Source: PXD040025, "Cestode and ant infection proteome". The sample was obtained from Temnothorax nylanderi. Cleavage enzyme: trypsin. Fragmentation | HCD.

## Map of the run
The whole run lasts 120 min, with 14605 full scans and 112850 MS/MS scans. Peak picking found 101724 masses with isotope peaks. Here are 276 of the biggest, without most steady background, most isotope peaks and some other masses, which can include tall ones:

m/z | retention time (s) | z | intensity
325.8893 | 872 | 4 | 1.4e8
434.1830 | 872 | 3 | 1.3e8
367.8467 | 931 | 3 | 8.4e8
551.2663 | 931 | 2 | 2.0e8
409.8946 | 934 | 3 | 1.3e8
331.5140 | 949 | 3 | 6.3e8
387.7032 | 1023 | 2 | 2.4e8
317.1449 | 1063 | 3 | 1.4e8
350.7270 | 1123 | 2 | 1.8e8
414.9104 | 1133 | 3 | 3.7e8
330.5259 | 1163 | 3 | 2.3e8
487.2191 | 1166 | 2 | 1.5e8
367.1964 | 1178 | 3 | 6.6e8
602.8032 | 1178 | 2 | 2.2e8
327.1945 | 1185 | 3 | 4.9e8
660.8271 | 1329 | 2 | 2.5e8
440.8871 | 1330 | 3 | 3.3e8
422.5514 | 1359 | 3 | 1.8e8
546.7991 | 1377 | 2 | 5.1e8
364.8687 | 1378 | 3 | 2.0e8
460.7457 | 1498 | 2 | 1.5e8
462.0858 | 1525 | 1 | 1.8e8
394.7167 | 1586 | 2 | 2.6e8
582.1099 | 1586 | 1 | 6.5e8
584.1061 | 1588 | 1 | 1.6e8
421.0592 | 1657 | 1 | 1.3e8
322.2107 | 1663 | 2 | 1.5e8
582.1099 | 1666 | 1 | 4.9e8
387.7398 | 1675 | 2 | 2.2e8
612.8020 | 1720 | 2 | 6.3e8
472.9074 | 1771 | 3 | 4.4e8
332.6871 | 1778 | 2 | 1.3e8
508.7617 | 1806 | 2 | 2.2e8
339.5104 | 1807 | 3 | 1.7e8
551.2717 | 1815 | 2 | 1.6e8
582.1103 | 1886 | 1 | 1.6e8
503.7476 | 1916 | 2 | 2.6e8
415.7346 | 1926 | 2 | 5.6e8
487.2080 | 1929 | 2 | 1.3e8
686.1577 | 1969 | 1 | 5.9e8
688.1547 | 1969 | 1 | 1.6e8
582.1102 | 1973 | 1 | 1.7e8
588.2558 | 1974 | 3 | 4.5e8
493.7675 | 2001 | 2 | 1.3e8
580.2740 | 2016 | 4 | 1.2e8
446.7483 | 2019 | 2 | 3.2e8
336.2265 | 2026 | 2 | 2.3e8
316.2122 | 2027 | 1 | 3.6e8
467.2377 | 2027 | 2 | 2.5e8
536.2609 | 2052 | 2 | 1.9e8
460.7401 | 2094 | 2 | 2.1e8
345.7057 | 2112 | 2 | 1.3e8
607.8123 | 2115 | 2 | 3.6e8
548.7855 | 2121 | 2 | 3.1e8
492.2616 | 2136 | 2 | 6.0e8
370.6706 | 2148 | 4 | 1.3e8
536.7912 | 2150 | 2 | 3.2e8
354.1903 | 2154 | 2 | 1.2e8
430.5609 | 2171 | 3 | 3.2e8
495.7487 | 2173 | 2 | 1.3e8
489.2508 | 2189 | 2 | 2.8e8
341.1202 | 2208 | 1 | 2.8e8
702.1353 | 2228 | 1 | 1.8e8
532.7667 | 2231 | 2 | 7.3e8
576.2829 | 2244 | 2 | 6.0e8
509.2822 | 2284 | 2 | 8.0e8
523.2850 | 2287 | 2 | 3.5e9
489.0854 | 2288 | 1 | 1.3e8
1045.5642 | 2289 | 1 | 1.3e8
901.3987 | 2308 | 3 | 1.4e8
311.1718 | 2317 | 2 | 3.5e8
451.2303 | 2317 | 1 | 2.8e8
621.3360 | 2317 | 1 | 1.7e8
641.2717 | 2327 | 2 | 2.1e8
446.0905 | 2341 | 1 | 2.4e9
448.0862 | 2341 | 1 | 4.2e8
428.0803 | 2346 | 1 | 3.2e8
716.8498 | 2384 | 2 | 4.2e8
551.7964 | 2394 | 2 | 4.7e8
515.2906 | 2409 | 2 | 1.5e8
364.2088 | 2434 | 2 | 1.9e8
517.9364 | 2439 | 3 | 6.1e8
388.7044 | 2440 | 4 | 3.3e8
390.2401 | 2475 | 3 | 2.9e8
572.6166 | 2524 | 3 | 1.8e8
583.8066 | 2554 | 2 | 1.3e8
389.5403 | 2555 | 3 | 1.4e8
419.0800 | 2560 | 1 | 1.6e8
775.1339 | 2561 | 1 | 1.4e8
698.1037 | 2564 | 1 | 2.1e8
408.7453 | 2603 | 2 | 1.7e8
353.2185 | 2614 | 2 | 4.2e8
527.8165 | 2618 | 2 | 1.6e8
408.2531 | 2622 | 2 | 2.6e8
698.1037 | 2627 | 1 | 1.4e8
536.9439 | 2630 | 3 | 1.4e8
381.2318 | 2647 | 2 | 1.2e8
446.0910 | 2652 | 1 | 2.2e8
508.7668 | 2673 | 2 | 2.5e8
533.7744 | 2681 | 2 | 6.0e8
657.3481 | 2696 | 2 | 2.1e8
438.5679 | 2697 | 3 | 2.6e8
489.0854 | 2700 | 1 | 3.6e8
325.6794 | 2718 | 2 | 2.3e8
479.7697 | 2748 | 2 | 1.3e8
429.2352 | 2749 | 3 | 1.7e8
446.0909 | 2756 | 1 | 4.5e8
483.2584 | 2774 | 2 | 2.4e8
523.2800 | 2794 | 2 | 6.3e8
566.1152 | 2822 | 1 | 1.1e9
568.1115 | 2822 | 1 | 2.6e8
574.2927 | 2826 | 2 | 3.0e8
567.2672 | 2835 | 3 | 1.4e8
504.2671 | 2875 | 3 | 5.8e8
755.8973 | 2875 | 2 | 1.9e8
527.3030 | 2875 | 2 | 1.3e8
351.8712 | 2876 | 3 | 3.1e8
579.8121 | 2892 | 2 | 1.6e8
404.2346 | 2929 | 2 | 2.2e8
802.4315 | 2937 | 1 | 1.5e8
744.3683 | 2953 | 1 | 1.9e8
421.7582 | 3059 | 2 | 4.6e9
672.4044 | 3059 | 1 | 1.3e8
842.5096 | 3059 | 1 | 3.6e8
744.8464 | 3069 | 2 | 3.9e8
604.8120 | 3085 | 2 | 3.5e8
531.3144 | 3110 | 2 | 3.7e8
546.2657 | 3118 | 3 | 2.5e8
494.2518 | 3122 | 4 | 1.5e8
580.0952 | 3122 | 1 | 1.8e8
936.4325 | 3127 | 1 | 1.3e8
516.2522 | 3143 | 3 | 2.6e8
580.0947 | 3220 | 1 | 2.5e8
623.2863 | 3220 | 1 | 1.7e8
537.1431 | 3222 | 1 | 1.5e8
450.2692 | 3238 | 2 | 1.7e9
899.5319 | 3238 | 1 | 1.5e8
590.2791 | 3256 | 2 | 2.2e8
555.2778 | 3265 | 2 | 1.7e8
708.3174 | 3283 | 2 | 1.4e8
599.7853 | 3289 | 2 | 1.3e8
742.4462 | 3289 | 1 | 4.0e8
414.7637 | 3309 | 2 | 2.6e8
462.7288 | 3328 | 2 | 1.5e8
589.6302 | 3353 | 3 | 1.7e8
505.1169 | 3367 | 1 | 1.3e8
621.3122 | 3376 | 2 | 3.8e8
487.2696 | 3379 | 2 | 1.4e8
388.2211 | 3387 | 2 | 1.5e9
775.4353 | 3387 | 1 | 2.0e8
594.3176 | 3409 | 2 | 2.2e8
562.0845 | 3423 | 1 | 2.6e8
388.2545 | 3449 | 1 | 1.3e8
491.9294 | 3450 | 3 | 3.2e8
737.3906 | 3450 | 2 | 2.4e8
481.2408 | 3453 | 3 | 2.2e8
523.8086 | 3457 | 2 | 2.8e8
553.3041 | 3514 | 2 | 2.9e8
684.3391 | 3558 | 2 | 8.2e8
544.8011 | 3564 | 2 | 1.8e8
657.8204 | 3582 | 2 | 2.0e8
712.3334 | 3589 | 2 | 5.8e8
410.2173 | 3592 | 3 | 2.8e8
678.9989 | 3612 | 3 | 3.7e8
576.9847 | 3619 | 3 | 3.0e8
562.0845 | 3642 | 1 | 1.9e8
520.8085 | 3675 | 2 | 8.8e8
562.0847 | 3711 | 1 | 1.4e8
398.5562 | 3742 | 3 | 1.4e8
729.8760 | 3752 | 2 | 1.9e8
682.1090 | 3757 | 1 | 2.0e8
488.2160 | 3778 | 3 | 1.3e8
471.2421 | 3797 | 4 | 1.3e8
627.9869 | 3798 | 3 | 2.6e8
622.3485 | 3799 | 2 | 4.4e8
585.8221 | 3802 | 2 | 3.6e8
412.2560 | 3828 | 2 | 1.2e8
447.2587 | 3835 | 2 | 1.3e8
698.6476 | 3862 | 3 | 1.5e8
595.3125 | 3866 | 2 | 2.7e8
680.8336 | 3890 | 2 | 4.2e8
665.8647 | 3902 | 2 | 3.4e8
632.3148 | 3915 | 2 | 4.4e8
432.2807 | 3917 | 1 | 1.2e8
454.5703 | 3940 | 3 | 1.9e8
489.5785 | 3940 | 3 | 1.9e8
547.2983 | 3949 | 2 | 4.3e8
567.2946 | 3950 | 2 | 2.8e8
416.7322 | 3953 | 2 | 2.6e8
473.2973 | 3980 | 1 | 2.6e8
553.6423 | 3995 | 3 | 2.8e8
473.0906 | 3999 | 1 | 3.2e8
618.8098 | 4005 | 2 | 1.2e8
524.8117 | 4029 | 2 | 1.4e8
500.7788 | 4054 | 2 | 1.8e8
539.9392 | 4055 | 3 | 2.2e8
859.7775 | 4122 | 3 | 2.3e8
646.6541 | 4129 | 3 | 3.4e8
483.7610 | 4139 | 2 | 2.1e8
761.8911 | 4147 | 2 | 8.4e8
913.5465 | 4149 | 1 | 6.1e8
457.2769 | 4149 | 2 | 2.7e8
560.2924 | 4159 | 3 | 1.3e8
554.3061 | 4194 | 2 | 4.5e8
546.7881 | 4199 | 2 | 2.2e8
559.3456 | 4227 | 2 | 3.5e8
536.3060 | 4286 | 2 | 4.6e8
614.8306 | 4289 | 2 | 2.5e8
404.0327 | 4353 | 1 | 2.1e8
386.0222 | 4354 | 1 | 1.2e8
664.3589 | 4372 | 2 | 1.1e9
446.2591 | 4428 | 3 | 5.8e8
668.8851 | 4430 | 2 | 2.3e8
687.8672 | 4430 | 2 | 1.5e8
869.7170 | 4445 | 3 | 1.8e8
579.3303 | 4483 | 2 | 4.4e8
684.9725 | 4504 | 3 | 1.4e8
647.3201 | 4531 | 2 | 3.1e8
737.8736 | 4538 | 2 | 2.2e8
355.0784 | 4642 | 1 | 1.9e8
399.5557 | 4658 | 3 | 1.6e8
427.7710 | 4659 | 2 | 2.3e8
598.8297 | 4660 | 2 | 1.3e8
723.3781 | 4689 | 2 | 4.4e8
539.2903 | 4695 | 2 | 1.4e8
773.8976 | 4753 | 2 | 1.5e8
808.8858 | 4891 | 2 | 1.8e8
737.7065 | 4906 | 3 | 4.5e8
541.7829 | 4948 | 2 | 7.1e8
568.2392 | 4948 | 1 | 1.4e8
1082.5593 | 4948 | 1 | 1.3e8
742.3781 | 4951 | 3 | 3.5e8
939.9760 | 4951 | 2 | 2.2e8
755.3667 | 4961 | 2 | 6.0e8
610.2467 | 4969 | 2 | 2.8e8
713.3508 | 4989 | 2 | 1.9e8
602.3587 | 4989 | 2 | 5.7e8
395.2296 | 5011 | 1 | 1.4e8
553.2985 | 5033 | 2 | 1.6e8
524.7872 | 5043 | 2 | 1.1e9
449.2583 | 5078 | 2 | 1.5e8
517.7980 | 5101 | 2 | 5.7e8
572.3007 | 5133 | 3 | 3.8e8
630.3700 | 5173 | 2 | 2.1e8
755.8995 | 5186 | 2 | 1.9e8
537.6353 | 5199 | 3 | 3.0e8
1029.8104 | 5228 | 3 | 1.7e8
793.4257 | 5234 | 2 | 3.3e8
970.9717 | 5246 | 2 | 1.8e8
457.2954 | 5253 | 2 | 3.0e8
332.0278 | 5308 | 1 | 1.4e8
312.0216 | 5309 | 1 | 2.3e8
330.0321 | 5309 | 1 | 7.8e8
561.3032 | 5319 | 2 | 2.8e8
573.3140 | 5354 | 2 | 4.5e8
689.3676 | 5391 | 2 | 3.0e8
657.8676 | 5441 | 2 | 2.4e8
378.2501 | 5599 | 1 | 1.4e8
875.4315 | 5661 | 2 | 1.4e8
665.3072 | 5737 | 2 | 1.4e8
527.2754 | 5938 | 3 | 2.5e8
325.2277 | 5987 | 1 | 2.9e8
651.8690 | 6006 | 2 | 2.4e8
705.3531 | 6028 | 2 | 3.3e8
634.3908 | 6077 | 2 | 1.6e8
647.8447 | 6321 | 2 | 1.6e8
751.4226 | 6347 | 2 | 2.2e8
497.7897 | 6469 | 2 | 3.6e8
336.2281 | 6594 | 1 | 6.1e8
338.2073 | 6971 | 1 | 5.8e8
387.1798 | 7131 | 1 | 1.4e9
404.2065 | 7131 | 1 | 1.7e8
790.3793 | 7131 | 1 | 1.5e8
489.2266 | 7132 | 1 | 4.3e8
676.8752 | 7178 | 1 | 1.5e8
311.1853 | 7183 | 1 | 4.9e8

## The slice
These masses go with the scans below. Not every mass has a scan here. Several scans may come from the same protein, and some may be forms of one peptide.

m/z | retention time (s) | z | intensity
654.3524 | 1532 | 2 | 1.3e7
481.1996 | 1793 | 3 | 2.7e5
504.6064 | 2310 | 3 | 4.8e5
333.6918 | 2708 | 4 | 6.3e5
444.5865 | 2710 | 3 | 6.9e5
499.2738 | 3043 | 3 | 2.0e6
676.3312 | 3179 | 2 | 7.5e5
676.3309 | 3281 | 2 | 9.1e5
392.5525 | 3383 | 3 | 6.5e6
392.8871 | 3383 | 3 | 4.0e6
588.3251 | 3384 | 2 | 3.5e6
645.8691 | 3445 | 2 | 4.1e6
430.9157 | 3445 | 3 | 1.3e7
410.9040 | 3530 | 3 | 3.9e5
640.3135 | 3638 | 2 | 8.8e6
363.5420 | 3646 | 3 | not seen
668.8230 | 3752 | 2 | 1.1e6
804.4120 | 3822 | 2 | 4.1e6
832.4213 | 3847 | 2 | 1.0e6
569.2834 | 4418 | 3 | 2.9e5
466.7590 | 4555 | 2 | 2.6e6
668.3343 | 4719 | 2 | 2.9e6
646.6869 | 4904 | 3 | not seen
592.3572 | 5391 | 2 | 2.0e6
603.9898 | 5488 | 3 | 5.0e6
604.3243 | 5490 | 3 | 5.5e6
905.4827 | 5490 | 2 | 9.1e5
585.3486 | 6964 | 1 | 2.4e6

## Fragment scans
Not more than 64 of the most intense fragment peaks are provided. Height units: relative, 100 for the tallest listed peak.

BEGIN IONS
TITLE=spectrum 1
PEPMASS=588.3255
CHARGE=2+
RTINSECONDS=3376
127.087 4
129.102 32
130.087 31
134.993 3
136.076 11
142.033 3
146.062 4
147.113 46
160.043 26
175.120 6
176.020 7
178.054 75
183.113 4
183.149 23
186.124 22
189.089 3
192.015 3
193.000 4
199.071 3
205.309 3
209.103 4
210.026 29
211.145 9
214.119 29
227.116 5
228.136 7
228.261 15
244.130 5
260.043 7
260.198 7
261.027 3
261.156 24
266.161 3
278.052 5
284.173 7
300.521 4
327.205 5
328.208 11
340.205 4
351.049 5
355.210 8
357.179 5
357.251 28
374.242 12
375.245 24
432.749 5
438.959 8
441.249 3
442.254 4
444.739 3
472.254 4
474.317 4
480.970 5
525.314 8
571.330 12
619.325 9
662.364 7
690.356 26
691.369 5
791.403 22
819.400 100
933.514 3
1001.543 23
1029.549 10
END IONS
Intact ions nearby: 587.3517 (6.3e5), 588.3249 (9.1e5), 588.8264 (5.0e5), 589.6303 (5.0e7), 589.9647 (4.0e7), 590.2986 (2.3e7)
Candidate peptides:
* SRDLFAEPIK [fairly high]
Source protein: Phosphoglycerate kinase (DBV15_04091, A0A4S2KC87, Temnothorax longispinosus)
What each peak is:
129.102,y1-H2O
130.087,y1-NH3
147.113,y1
227.116,b2-NH3
260.198,y2
357.251,y3
472.254,b4
619.325,b5
662.364,a6
690.356,b6
791.403,a7
819.400,b7
1001.543,a9
1029.549,b9

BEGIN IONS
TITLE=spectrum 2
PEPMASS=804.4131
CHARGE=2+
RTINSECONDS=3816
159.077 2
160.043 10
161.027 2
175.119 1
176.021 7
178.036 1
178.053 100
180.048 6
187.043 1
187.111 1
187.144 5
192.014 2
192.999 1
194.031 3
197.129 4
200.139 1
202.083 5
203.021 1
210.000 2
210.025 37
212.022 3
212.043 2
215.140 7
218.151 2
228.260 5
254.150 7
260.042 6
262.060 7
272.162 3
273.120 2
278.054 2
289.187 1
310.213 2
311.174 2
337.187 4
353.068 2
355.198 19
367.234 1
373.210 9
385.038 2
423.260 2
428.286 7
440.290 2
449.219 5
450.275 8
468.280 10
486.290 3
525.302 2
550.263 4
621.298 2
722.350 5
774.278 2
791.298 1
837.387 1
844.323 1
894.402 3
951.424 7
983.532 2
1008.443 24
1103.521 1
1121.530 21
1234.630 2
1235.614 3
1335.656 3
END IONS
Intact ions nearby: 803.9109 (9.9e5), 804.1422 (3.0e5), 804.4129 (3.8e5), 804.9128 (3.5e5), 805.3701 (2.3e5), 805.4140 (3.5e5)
Candidate peptides:
* GTITIIGGGDTATC[Carbamidomethyl]AAK with an M+1 precursor [high]
Source protein: Phosphoglycerate kinase (DBV15_04091, A0A4S2KC87, Temnothorax longispinosus)
What each peak is:
159.077,b2
200.139,y2-H2O
218.151,y2
254.150,b3-H2O
272.162,b3
289.187,y3
355.198,b4-H2O
373.210,b4
449.219,y4
468.280,b5-H2O
486.290,b5
550.263,y5
621.298,y6
722.350,y7
837.387,y8
894.402,y9
951.424,y10
1008.443,y11
1103.521,y12-H2O
1121.530,y12
1234.630,y13
1335.656,y14

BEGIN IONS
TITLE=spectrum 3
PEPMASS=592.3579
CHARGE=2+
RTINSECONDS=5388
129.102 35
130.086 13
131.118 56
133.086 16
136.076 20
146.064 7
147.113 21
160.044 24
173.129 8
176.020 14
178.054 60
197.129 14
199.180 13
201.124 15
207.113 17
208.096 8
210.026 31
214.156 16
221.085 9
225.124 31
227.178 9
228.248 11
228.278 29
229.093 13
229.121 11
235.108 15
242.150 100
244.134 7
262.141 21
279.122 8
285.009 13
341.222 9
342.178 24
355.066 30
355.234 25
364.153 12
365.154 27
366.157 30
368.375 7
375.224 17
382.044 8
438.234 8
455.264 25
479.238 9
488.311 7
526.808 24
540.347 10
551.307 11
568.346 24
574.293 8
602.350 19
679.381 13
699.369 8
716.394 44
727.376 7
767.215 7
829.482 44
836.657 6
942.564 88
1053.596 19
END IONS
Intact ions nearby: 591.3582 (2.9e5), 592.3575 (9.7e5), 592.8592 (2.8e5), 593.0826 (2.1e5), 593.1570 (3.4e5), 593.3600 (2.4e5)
Candidate peptides:
* IQLINNLLDK [high]
Source protein: Phosphoglycerate kinase (DBV15_04091, A0A4S2KC87, Temnothorax longispinosus)
What each peak is:
129.102,y1-H2O
130.086,y1-NH3
147.113,y1
199.180,int(LI-CO)
201.124,int(LD-CO)
214.156,a2
225.124,b2-NH3
227.178,int(LI)
229.093,int(NN)
229.121,int(LD)
242.150,b2
262.141,y2
341.222,int(LIN)
342.178,int(INN)
355.234,b3
375.224,y3
455.264,int(LINN)
488.311,y4
526.808,y9-H2O 2+
602.350,y5
679.381,b6-NH3
699.369,y6-NH3
716.394,y6
829.482,y7
942.564,y8
1053.596,y9-NH3

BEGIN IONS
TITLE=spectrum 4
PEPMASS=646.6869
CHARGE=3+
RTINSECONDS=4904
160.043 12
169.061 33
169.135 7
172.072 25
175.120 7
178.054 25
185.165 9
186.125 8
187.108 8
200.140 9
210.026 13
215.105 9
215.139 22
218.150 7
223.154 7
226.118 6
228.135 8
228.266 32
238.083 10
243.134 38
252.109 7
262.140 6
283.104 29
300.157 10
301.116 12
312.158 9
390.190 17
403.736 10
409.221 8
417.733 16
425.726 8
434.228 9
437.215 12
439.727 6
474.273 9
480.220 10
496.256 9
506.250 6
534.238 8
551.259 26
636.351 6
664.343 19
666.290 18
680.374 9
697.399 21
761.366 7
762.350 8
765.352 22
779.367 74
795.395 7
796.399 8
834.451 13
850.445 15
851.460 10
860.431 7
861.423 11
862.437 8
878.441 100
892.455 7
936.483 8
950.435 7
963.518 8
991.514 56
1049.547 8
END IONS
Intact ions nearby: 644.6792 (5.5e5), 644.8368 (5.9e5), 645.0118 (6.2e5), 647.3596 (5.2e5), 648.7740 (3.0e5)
Candidate peptides:
* KNNVQIHLPVDFVTADK [fairly high]
Source protein: a variant or close relative of Phosphoglycerate kinase (DBV15_04091, A0A4S2KC87, Temnothorax longispinosus)
What each peak is:
226.118,b2-NH3
262.140,y2
409.221,b7-NH3 2+
417.733,b7 2+
434.228,y4
474.273,b8 2+
496.256,y9 2+
680.374,y6
697.399,b6
795.395,y7
834.451,b7
991.514,y9

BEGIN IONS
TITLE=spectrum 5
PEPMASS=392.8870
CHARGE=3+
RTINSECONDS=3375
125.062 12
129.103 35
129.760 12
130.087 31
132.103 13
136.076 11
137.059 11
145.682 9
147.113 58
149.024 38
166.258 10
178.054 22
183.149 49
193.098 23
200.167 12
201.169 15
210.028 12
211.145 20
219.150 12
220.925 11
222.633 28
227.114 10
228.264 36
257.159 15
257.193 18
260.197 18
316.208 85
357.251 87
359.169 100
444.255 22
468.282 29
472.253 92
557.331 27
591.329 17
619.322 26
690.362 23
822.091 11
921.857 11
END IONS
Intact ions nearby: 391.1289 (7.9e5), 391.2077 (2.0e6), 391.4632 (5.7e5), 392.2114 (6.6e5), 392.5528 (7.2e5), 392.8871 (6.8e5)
Candidate peptides:
* SRDLFAEPIK with an M+1 precursor [high]
Source protein: Phosphoglycerate kinase (DBV15_04091, A0A4S2KC87, Temnothorax longispinosus)
What each peak is:
129.103,y1-H2O
130.087,y1-NH3
147.113,y1
183.149,int(PI-CO)
211.145,int(PI)
227.114,b2-NH3
260.197,y2
357.251,y3
359.169,b3
444.255,a4
468.282,y4-H2O
472.253,b4
557.331,y5
591.329,a5
619.322,b5
690.362,b6

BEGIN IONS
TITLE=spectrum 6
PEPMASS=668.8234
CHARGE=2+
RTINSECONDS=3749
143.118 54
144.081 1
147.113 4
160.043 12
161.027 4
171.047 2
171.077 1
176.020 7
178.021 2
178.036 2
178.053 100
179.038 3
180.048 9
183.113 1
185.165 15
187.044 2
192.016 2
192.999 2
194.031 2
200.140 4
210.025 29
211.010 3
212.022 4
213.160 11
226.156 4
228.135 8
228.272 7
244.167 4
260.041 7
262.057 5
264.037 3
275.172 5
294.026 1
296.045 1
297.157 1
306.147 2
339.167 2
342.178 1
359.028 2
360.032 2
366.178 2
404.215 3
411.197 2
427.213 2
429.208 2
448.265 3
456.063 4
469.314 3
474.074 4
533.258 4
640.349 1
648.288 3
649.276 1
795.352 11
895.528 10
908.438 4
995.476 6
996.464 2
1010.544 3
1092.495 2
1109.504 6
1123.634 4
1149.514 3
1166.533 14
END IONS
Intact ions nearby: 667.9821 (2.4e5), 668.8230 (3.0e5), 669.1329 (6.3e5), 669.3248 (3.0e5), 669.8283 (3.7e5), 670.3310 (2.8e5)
Candidate peptides:
* [Carbamidomethyl]-IGNSLFDEEGAK [fairly high]
Source protein: Phosphoglycerate kinase (DBV15_04091, A0A4S2KC87, Temnothorax longispinosus)
What each peak is:
143.118,a1
147.113,y1
200.140,a2
228.135,b2
275.172,y3
342.178,b3
404.215,y4
411.197,b4-H2O
429.208,b4
533.258,y5
648.288,y6
795.352,y7
908.438,y8
995.476,y9
1092.495,y10-NH3
1109.504,y10
1149.514,y11-NH3
1166.533,y11

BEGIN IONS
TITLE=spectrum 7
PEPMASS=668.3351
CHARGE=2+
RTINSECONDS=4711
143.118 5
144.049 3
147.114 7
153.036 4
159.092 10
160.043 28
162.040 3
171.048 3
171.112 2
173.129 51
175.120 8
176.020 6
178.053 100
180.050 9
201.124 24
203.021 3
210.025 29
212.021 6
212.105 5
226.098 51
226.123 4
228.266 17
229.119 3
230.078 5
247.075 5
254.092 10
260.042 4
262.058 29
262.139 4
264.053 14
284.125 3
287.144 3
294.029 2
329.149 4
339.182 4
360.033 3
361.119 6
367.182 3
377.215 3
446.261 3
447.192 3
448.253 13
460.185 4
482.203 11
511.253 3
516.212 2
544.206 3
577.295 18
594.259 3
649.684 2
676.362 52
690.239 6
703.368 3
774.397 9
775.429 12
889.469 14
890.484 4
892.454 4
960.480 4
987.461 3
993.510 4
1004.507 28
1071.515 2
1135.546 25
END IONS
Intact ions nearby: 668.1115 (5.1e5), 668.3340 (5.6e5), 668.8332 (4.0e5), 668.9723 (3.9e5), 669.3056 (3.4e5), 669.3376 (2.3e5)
Candidate peptides:
* SLMDNVVEATTR [high]
Source protein: Phosphoglycerate kinase (DBV15_04091, A0A4S2KC87, Temnothorax longispinosus)
What each peak is:
173.129,a2
175.120,y1
201.124,b2
329.149,int(DNV)
361.119,int(MDN)
377.215,y3
447.192,b4
448.253,y4
460.185,int(MDNV)
544.206,b5-NH3
577.295,y5
676.362,y6
775.429,y7
889.469,y8
1004.507,y9
1135.546,y10

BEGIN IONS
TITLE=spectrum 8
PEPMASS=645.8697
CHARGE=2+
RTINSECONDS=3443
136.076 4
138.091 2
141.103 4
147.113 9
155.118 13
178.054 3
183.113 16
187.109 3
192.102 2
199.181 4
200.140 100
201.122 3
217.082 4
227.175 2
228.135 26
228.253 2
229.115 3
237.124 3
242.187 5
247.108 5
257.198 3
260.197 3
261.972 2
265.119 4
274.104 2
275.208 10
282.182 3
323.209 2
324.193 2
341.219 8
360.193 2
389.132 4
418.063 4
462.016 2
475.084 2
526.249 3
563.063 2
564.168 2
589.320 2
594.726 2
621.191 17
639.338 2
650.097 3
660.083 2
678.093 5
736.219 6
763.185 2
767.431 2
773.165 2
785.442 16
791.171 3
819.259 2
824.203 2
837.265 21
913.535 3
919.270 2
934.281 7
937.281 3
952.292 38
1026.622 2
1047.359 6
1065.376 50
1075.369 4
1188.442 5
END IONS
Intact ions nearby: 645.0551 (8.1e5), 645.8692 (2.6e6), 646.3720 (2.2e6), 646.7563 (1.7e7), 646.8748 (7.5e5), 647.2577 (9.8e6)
Candidate peptides:
* YTLKPVAEELK [fairly high]
Source protein: Phosphoglycerate kinase (DBV15_04091, A0A4S2KC87, Temnothorax longispinosus)
What each peak is:
136.076,Y immonium
147.113,y1
237.124,a2
242.187,y2-H2O
247.108,b2-H2O
260.197,y2
265.119,b2
360.193,b3-H2O
589.320,y5
767.431,y7-H2O
785.442,y7
913.535,y8
1026.622,y9

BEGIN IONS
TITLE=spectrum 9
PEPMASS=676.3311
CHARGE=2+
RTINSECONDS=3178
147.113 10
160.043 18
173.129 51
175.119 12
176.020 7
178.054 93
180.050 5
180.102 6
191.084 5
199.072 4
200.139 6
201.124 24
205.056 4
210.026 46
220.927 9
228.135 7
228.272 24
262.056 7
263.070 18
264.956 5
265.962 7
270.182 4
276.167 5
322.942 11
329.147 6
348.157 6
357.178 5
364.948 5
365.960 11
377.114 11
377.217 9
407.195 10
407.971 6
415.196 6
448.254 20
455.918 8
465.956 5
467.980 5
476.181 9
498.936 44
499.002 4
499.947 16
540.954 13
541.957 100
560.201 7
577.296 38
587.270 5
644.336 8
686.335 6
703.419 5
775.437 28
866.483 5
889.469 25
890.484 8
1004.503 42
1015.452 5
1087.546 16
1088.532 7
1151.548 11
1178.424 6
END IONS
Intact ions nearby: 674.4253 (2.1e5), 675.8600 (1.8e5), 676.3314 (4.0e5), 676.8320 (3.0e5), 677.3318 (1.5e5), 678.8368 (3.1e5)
Relative to scan 7, the neutral mass is about 15.99 Da heavier. The peaks in common include scan 7's b2, y1, y3, y4, y5, y7, y8 and y9. Shifted by that mass: scan 7's y10 to 1151.548.
Candidate peptides:
* SLM[Oxidation]DNVVEATTR [high]
Source protein: Phosphoglycerate kinase (DBV15_04091, A0A4S2KC87, Temnothorax longispinosus)
What each peak is:
173.129,a2
175.119,y1
201.124,b2
276.167,y2
329.147,int(DNV)
348.157,b3
377.114,int(M[Oxidation]DN)
377.217,y3
448.254,y4
476.181,int(M[Oxidation]DNV)
560.201,b5-NH3
577.296,y5
644.336,parent-CH4SO 2+
775.437,y7
889.469,y8
1004.503,y9
1087.546,y10-CH4SO
1151.548,y10

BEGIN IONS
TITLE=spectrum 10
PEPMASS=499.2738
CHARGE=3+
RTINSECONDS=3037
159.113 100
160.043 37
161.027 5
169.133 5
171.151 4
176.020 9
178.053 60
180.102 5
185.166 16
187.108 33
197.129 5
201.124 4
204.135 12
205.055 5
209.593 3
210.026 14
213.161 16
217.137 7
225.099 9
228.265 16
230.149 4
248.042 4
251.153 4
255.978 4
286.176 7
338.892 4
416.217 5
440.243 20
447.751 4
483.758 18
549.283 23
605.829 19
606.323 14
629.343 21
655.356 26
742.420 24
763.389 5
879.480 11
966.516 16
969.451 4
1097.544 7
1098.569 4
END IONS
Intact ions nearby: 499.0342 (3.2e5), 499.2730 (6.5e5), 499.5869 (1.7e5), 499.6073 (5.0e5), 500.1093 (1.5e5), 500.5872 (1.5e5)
Candidate peptides:
* SVVLMSHLGRPDGK [high]
Source protein: Phosphoglycerate kinase (DBV15_04091, A0A4S2KC87, Temnothorax longispinosus)
What each peak is:
159.113,a2
185.166,int(VL-CO)
187.108,b2
204.135,y2
213.161,int(VL)
225.099,int(SH)
251.153,int(HL)
286.176,b3
416.217,y4
440.243,y8 2+
483.758,y9 2+
549.283,y10 2+
605.829,y11 2+
629.343,y6
655.356,y12 2+
742.420,y7
879.480,y8
966.516,y9
1097.544,y10

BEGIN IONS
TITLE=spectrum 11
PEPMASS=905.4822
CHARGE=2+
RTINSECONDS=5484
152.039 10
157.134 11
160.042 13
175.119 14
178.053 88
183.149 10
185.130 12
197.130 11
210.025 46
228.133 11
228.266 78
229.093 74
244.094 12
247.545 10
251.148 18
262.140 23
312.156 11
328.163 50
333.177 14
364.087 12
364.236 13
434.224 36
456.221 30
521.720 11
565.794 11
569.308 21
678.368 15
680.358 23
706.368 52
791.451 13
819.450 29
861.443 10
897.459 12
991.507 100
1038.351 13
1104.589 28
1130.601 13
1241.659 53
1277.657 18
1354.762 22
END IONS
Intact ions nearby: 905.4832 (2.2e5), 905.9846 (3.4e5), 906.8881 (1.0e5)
Relative to scan 4, the neutral mass is about 128.09 Da lighter. The peaks in common include scan 4's y2, y4, y6 and y9. Moved by the same mass: scan 4's b6 to 569.308 (b5 here), b7 to 706.368 (b6 here).
Candidate peptides:
* NNVQIHLPVDFVTADK [high]
Source protein: Phosphoglycerate kinase (DBV15_04091, A0A4S2KC87, Temnothorax longispinosus)
What each peak is:
197.130,int(PV)
228.133,int(VQ)
229.093,b2
251.148,int(IH)
262.140,y2
312.156,int(PVD)
328.163,b3
333.177,y3
364.236,int(IHL)
434.224,y4
456.221,b4
565.794,b10 2+
569.308,b5
678.368,a6
680.358,y6
706.368,b6
791.451,y14 2+
819.450,b7
991.507,y9
1104.589,y10
1130.601,b10
1241.659,y11
1277.657,b11
1354.762,y12

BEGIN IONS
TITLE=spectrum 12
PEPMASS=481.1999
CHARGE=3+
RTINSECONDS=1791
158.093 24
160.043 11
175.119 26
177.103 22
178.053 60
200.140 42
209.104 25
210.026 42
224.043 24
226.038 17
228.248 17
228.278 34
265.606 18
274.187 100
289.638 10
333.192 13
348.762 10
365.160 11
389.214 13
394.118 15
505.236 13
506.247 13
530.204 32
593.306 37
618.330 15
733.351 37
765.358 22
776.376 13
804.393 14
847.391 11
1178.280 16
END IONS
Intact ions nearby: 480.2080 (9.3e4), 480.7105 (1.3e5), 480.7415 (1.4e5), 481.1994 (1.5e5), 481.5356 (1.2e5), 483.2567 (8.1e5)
Candidate peptides:
* AHSSM[Oxidation]M[Oxidation]GDGFDVR [high]
Source protein: Phosphoglycerate kinase (DBV15_04091, A0A4S2KC87, Temnothorax longispinosus)
What each peak is:
158.093,y1-NH3
175.119,y1
209.104,b2
265.606,b5 2+
274.187,y2
365.160,b4-H2O
389.214,y3
530.204,b5
593.306,y5
765.358,y7

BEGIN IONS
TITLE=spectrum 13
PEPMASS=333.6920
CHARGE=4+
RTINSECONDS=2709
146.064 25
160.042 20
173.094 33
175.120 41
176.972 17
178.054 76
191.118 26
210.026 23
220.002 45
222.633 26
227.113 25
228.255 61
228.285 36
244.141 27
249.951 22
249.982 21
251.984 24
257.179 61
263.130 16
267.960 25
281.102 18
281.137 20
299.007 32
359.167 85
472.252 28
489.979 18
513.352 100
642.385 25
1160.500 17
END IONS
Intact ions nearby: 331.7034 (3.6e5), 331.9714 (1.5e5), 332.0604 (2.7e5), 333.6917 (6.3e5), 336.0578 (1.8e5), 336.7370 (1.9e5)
Candidate peptides:
* SRDLFAEPIKR [high]
Source protein: Phosphoglycerate kinase (DBV15_04091, A0A4S2KC87, Temnothorax longispinosus)
What each peak is:
175.120,y1
227.113,b2-NH3
244.141,b2
257.179,y4 2+
359.167,b3
472.252,b4
513.352,y4

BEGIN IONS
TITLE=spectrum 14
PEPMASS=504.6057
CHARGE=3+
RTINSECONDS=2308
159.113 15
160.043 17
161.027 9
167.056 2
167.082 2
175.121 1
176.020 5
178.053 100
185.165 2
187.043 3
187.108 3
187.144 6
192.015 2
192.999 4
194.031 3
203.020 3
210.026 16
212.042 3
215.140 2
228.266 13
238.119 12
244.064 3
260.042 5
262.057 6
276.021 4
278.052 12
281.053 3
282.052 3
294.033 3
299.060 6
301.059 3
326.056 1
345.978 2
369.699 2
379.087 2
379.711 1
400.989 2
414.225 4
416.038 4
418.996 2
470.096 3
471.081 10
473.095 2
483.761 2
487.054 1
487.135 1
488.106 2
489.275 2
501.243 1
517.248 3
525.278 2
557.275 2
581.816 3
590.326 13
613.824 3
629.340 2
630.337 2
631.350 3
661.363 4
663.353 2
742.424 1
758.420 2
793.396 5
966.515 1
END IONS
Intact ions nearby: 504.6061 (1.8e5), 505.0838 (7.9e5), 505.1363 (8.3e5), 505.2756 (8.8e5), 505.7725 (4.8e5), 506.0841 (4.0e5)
Against scan 10, this peptide measures about 16.00 Da heavier. Shared peaks include scan 10's b2, y6, y7, y9 and y9 2+. Moved by the same mass, divided by the ion's charge: that scan's y10 2+ to 557.275, y11 2+ to 613.824, y12 2+ to 663.353.
Candidate peptides:
* SVVLM[Oxidation]SHLGRPDGK [fairly high]
Source protein: Phosphoglycerate kinase (DBV15_04091, A0A4S2KC87, Temnothorax longispinosus)
What each peak is:
159.113,a2
187.108,b2
483.761,y9 2+
525.278,y10-CH4SO 2+
557.275,y10 2+
613.824,y11 2+
629.340,y6
663.353,y12 2+
742.424,y7
966.515,y9

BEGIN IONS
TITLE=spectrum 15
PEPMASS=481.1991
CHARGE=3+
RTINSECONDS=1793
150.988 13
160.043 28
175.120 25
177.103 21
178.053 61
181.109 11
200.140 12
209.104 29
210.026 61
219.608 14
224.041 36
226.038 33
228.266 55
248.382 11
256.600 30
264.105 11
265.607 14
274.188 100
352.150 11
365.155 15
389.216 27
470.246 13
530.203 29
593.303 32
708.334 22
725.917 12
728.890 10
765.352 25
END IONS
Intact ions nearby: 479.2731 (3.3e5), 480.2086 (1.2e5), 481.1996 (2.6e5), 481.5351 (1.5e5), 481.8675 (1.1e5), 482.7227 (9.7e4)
Same precursor as scan 12 and at about the same time. Shared peaks include that scan's b2, b5, b5 2+, y1, y2, y3, y5 and y7.
Candidate peptides:
* AHSSM[Oxidation]M[Oxidation]GDGFDVR [high]
Source protein: Phosphoglycerate kinase (DBV15_04091, A0A4S2KC87, Temnothorax longispinosus)
What each peak is:
175.120,y1
181.109,a2
209.104,b2
256.600,b5-H2O 2+
265.607,b5 2+
274.188,y2
365.155,b4-H2O
389.216,y3
530.203,b5
593.303,y5
708.334,y6
765.352,y7

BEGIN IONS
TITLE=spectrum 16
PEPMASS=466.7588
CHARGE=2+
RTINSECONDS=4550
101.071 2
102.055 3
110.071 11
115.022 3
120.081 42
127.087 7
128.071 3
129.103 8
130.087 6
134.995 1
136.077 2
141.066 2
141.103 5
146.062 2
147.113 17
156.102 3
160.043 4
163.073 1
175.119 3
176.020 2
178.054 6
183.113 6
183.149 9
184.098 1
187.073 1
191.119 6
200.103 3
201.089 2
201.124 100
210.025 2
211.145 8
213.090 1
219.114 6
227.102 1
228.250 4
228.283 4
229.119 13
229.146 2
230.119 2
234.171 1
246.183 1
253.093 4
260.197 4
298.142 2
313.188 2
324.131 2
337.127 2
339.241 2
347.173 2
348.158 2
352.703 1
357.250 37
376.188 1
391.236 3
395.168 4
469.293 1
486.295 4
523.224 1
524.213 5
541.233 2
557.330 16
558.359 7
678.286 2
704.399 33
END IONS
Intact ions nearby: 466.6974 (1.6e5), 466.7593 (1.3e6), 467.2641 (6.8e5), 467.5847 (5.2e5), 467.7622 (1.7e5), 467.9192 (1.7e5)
Compared with scan 1, this peptide measures about 243.13 Da lighter. The peaks in common include that scan's y1, y2 and y3. Moved by the same mass: scan 1's b4 to 229.119 (b2 here), b5 to 376.188 (b3 here).
Candidate peptides:
* DLFAEPIK [high]
Source protein: Phosphoglycerate kinase (DBV15_04091, A0A4S2KC87, Temnothorax longispinosus)
What each peak is:
102.055,E immonium
120.081,F immonium
129.103,y1-H2O
130.087,y1-NH3
147.113,y1
183.149,int(PI-CO)
191.119,int(FA-CO)
201.089,int(AE)
201.124,a2
211.145,int(PI)
219.114,int(FA)
227.102,int(EP)
229.119,b2
260.197,y2
298.142,int(AEP)
339.241,y3-H2O
348.158,int(FAE)
352.703,y6 2+
357.250,y3
376.188,b3
486.295,y4
557.330,y5
704.399,y6

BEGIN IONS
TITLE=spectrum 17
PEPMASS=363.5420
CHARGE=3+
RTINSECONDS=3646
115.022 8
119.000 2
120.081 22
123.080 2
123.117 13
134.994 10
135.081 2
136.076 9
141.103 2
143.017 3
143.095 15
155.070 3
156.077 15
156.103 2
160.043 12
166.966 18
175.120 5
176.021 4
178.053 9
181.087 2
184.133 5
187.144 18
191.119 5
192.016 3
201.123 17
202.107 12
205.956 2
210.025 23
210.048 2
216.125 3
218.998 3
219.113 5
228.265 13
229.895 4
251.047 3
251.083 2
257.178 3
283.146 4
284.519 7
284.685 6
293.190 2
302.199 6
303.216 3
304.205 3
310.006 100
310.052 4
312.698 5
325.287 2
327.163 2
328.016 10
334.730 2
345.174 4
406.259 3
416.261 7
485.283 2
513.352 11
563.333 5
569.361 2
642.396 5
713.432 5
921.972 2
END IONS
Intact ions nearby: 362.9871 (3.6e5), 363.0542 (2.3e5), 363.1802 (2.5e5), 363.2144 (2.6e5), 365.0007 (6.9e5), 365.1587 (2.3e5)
Relative to scan 16, the neutral mass is about 156.10 Da heavier. Shifted by that mass: that scan's y1 to 303.216 (y2 here), y3 to 513.352 (y4 here), y4 to 642.396 (y5 here), y5 to 713.432 (y6 here).
Candidate peptides:
* DLFAEPIKR [high]
Source protein: Phosphoglycerate kinase (DBV15_04091, A0A4S2KC87, Temnothorax longispinosus)
What each peak is:
120.081,F immonium
175.120,y1
201.123,a2
257.178,y4 2+
303.216,y2
312.698,y5-H2O 2+
513.352,y4
642.396,y5
713.432,y6

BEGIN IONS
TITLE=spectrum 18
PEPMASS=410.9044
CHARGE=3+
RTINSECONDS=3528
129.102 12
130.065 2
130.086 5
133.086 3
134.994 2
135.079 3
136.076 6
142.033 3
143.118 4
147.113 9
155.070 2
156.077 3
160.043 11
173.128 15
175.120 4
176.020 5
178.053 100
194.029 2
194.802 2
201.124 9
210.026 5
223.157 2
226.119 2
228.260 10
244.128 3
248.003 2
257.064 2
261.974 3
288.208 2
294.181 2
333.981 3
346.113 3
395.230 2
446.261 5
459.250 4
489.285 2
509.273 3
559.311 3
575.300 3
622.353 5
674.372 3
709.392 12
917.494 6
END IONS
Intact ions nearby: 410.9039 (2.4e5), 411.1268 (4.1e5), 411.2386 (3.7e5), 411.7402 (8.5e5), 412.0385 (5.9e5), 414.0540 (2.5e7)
Candidate peptides:
* LSIDKVELADK [high]
Source protein: Phosphoglycerate kinase (DBV15_04091, A0A4S2KC87, Temnothorax longispinosus)
What each peak is:
129.102,y1-H2O
130.086,y1-NH3
147.113,y1
173.128,a2
201.124,b2
244.128,y2-H2O
446.261,y4
459.250,y8 2+
559.311,y10 2+
575.300,y5
674.372,y6
917.494,y8

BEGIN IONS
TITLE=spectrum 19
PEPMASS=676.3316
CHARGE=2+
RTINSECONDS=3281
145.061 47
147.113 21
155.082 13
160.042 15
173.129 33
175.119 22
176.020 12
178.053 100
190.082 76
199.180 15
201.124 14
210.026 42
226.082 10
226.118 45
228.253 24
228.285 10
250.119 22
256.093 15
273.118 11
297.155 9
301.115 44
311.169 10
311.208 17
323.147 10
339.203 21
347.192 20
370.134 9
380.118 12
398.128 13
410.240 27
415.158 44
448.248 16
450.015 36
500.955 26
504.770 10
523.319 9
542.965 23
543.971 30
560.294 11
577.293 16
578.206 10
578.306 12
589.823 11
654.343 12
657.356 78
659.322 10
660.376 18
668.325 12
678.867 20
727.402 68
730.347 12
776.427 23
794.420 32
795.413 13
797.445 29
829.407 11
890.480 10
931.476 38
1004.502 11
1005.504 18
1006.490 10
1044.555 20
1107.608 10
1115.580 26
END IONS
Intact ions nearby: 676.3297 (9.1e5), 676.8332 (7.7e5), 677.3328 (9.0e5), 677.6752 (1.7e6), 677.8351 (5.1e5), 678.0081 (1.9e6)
Same precursor as scan 9, but 2 min later. Recurring here: that scan's b2, y1, y4, y5 and y9.
Candidate peptides:
* SLM[Oxidation]DNVVEATTR [fairly high]
Source protein: Phosphoglycerate kinase (DBV15_04091, A0A4S2KC87, Temnothorax longispinosus)
What each peak is:
173.129,a2
175.119,y1
201.124,b2
448.248,y4
577.293,y5
1004.502,y9

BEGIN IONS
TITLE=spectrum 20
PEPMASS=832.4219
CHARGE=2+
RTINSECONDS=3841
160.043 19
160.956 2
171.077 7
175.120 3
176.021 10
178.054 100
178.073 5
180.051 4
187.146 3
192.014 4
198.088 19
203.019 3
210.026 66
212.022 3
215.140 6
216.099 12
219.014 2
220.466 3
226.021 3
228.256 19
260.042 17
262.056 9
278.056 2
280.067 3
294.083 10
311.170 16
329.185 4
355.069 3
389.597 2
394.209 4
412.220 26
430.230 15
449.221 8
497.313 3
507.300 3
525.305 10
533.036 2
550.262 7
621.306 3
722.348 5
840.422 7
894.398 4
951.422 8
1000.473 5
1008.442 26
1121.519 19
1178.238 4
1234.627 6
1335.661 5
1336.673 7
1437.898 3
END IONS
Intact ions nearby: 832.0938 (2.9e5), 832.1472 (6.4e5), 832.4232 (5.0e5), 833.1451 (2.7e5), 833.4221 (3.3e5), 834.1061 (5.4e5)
Candidate peptides:
* [Carbamidomethyl]-GTITIIGGGDTATC[Carbamidomethyl]AAK [medium]
Source protein: Phosphoglycerate kinase (DBV15_04091, A0A4S2KC87, Temnothorax longispinosus), if the peptide is right
What each peak is:
198.088,b2-H2O
216.099,b2
311.170,b3-H2O
329.185,b3
412.220,b4-H2O
430.230,b4
449.221,y4
525.305,b5-H2O
550.262,y5
621.306,y6
722.348,y7
894.398,y9
951.422,y10
1008.442,y11
1121.519,y12
1234.627,y13
1335.661,y14
1336.673,y14 iso1

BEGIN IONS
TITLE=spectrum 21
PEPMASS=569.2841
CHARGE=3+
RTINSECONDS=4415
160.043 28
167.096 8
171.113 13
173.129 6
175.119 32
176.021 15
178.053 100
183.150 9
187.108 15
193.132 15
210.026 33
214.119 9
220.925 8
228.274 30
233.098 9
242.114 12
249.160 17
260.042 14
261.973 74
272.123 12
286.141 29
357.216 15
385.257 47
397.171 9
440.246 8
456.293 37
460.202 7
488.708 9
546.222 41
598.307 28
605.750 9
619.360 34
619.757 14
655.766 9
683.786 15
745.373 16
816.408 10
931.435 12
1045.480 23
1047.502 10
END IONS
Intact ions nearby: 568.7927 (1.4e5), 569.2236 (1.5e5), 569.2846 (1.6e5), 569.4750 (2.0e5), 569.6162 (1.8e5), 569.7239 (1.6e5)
Candidate peptides:
* LGDVYINDAFGTAH[Carbamidomethyl]R [medium]
Source protein: Phosphoglycerate kinase (DBV15_04091, A0A4S2KC87, Temnothorax longispinosus), if the peptide is right
What each peak is:
171.113,b2
175.119,y1
286.141,b3
598.307,y5
745.373,y6
816.408,y7
931.435,y8
1045.480,y9

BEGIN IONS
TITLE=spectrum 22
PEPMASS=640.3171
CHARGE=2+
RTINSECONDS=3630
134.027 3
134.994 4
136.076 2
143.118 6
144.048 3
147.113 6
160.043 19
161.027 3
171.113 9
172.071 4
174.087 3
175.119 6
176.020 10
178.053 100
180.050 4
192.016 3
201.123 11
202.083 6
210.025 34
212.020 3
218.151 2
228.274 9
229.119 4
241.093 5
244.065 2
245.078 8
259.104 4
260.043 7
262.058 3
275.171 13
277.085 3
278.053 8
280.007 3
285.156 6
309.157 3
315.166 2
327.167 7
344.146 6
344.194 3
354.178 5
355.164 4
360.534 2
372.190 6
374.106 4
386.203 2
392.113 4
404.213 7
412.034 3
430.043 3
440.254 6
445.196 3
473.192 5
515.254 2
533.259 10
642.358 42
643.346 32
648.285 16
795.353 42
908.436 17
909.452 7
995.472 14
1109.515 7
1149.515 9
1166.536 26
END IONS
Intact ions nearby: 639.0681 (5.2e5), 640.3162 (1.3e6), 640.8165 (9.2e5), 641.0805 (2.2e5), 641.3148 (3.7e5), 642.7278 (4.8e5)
Against scan 6, the neutral mass is about 57.01 Da lighter. Shared peaks include that scan's y4, y5, y6, y7, y8, y9, y10 and y11. Moved by the same mass: that scan's b4 to 372.190.
Candidate peptides:
* IGNSLFDEEGAK [fairly high]
Source protein: Phosphoglycerate kinase (DBV15_04091, A0A4S2KC87, Temnothorax longispinosus)
What each peak is:
143.118,a2
147.113,y1
171.113,b2
201.123,y2-NH3
218.151,y2
241.093,int(GNS-H2O)
259.104,int(GNS)
275.171,y3
285.156,b3
315.166,int(NSL)
344.194,a4
354.178,b4-H2O
355.164,b4-NH3
372.190,b4
386.203,y4-H2O
404.213,y4
515.254,y5-H2O
533.259,y5
648.285,y6
795.353,y7
908.436,y8
995.472,y9
1109.515,y10
1149.515,y11-NH3
1166.536,y11

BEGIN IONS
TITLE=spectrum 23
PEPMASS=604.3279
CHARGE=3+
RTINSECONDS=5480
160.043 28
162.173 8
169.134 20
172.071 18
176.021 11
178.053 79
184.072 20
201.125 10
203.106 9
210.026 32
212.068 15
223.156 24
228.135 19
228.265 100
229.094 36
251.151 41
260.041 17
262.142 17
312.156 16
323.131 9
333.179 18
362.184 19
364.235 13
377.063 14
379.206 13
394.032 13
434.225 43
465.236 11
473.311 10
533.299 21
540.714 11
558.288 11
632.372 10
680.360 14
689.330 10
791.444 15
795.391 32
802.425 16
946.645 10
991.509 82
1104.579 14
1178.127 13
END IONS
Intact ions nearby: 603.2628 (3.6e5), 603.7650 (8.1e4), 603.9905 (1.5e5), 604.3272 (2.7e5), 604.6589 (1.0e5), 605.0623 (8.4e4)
Candidate peptides:
* NNVQIHLPVDFVTADK with an M+1 precursor [fairly high]
Source protein: Phosphoglycerate kinase (DBV15_04091, A0A4S2KC87, Temnothorax longispinosus)
What each peak is:
212.068,b2-NH3
229.094,b2
262.142,y2
312.156,int(PVD)
333.179,y3
364.235,int(IHL)
434.225,y4
533.299,y5
680.360,y6
689.330,b6-NH3
791.444,y14 2+
795.391,y7
802.425,b7-NH3
991.509,y9
1104.579,y10

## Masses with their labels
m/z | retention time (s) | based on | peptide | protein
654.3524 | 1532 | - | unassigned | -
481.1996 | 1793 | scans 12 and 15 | AHSSM[Oxidation]M[Oxidation]GDGFDVR | Phosphoglycerate kinase (A0A4S2KC87)
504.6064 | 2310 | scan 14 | SVVLM[Oxidation]SHLGRPDGK | Phosphoglycerate kinase (A0A4S2KC87)
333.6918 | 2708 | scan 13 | SRDLFAEPIKR | Phosphoglycerate kinase (A0A4S2KC87)
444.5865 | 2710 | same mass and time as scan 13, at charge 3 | SRDLFAEPIKR | Phosphoglycerate kinase (A0A4S2KC87)
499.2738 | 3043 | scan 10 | SVVLMSHLGRPDGK | Phosphoglycerate kinase (A0A4S2KC87)
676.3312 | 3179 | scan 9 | SLM[Oxidation]DNVVEATTR | Phosphoglycerate kinase (A0A4S2KC87)
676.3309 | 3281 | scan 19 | SLM[Oxidation]DNVVEATTR | Phosphoglycerate kinase (A0A4S2KC87)
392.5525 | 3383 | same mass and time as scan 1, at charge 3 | SRDLFAEPIK | Phosphoglycerate kinase (A0A4S2KC87)
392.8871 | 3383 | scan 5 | SRDLFAEPIK with an M+1 precursor | Phosphoglycerate kinase (A0A4S2KC87)
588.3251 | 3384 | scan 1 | SRDLFAEPIK | Phosphoglycerate kinase (A0A4S2KC87)
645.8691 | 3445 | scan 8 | YTLKPVAEELK | Phosphoglycerate kinase (A0A4S2KC87)
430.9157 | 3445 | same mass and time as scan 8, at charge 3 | YTLKPVAEELK | Phosphoglycerate kinase (A0A4S2KC87)
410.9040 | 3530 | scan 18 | LSIDKVELADK | Phosphoglycerate kinase (A0A4S2KC87)
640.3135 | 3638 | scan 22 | IGNSLFDEEGAK | Phosphoglycerate kinase (A0A4S2KC87)
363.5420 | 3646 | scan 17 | DLFAEPIKR | Phosphoglycerate kinase (A0A4S2KC87)
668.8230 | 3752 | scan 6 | [Carbamidomethyl]-IGNSLFDEEGAK | Phosphoglycerate kinase (A0A4S2KC87)
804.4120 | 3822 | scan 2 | GTITIIGGGDTATC[Carbamidomethyl]AAK with an M+1 precursor | Phosphoglycerate kinase (A0A4S2KC87)
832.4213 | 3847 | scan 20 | [Carbamidomethyl]-GTITIIGGGDTATC[Carbamidomethyl]AAK (uncertain) | Phosphoglycerate kinase (A0A4S2KC87), if the peptide is right
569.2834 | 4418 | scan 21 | LGDVYINDAFGTAH[Carbamidomethyl]R (uncertain) | Phosphoglycerate kinase (A0A4S2KC87), if the peptide is right
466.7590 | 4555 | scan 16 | DLFAEPIK | Phosphoglycerate kinase (A0A4S2KC87)
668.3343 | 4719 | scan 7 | SLMDNVVEATTR | Phosphoglycerate kinase (A0A4S2KC87)
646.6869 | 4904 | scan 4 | KNNVQIHLPVDFVTADK | a variant or close relative of Phosphoglycerate kinase (A0A4S2KC87)
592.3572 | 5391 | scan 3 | IQLINNLLDK | Phosphoglycerate kinase (A0A4S2KC87)
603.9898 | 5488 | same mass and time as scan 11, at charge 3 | NNVQIHLPVDFVTADK | Phosphoglycerate kinase (A0A4S2KC87)
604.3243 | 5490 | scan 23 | NNVQIHLPVDFVTADK with an M+1 precursor | Phosphoglycerate kinase (A0A4S2KC87)
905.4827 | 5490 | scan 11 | NNVQIHLPVDFVTADK | Phosphoglycerate kinase (A0A4S2KC87)
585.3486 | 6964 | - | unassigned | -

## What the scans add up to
- Scans 1, 2, 3, 4, 5, 6, 7, 8, 9, 10, 11, 12, 13, 14, 15, 16, 17, 18, 19, 22 and 23: 14 peptides of Phosphoglycerate kinase (DBV15_04091, A0A4S2KC87, Temnothorax longispinosus) or of its close relatives. Scans 20 and 21 may belong here too.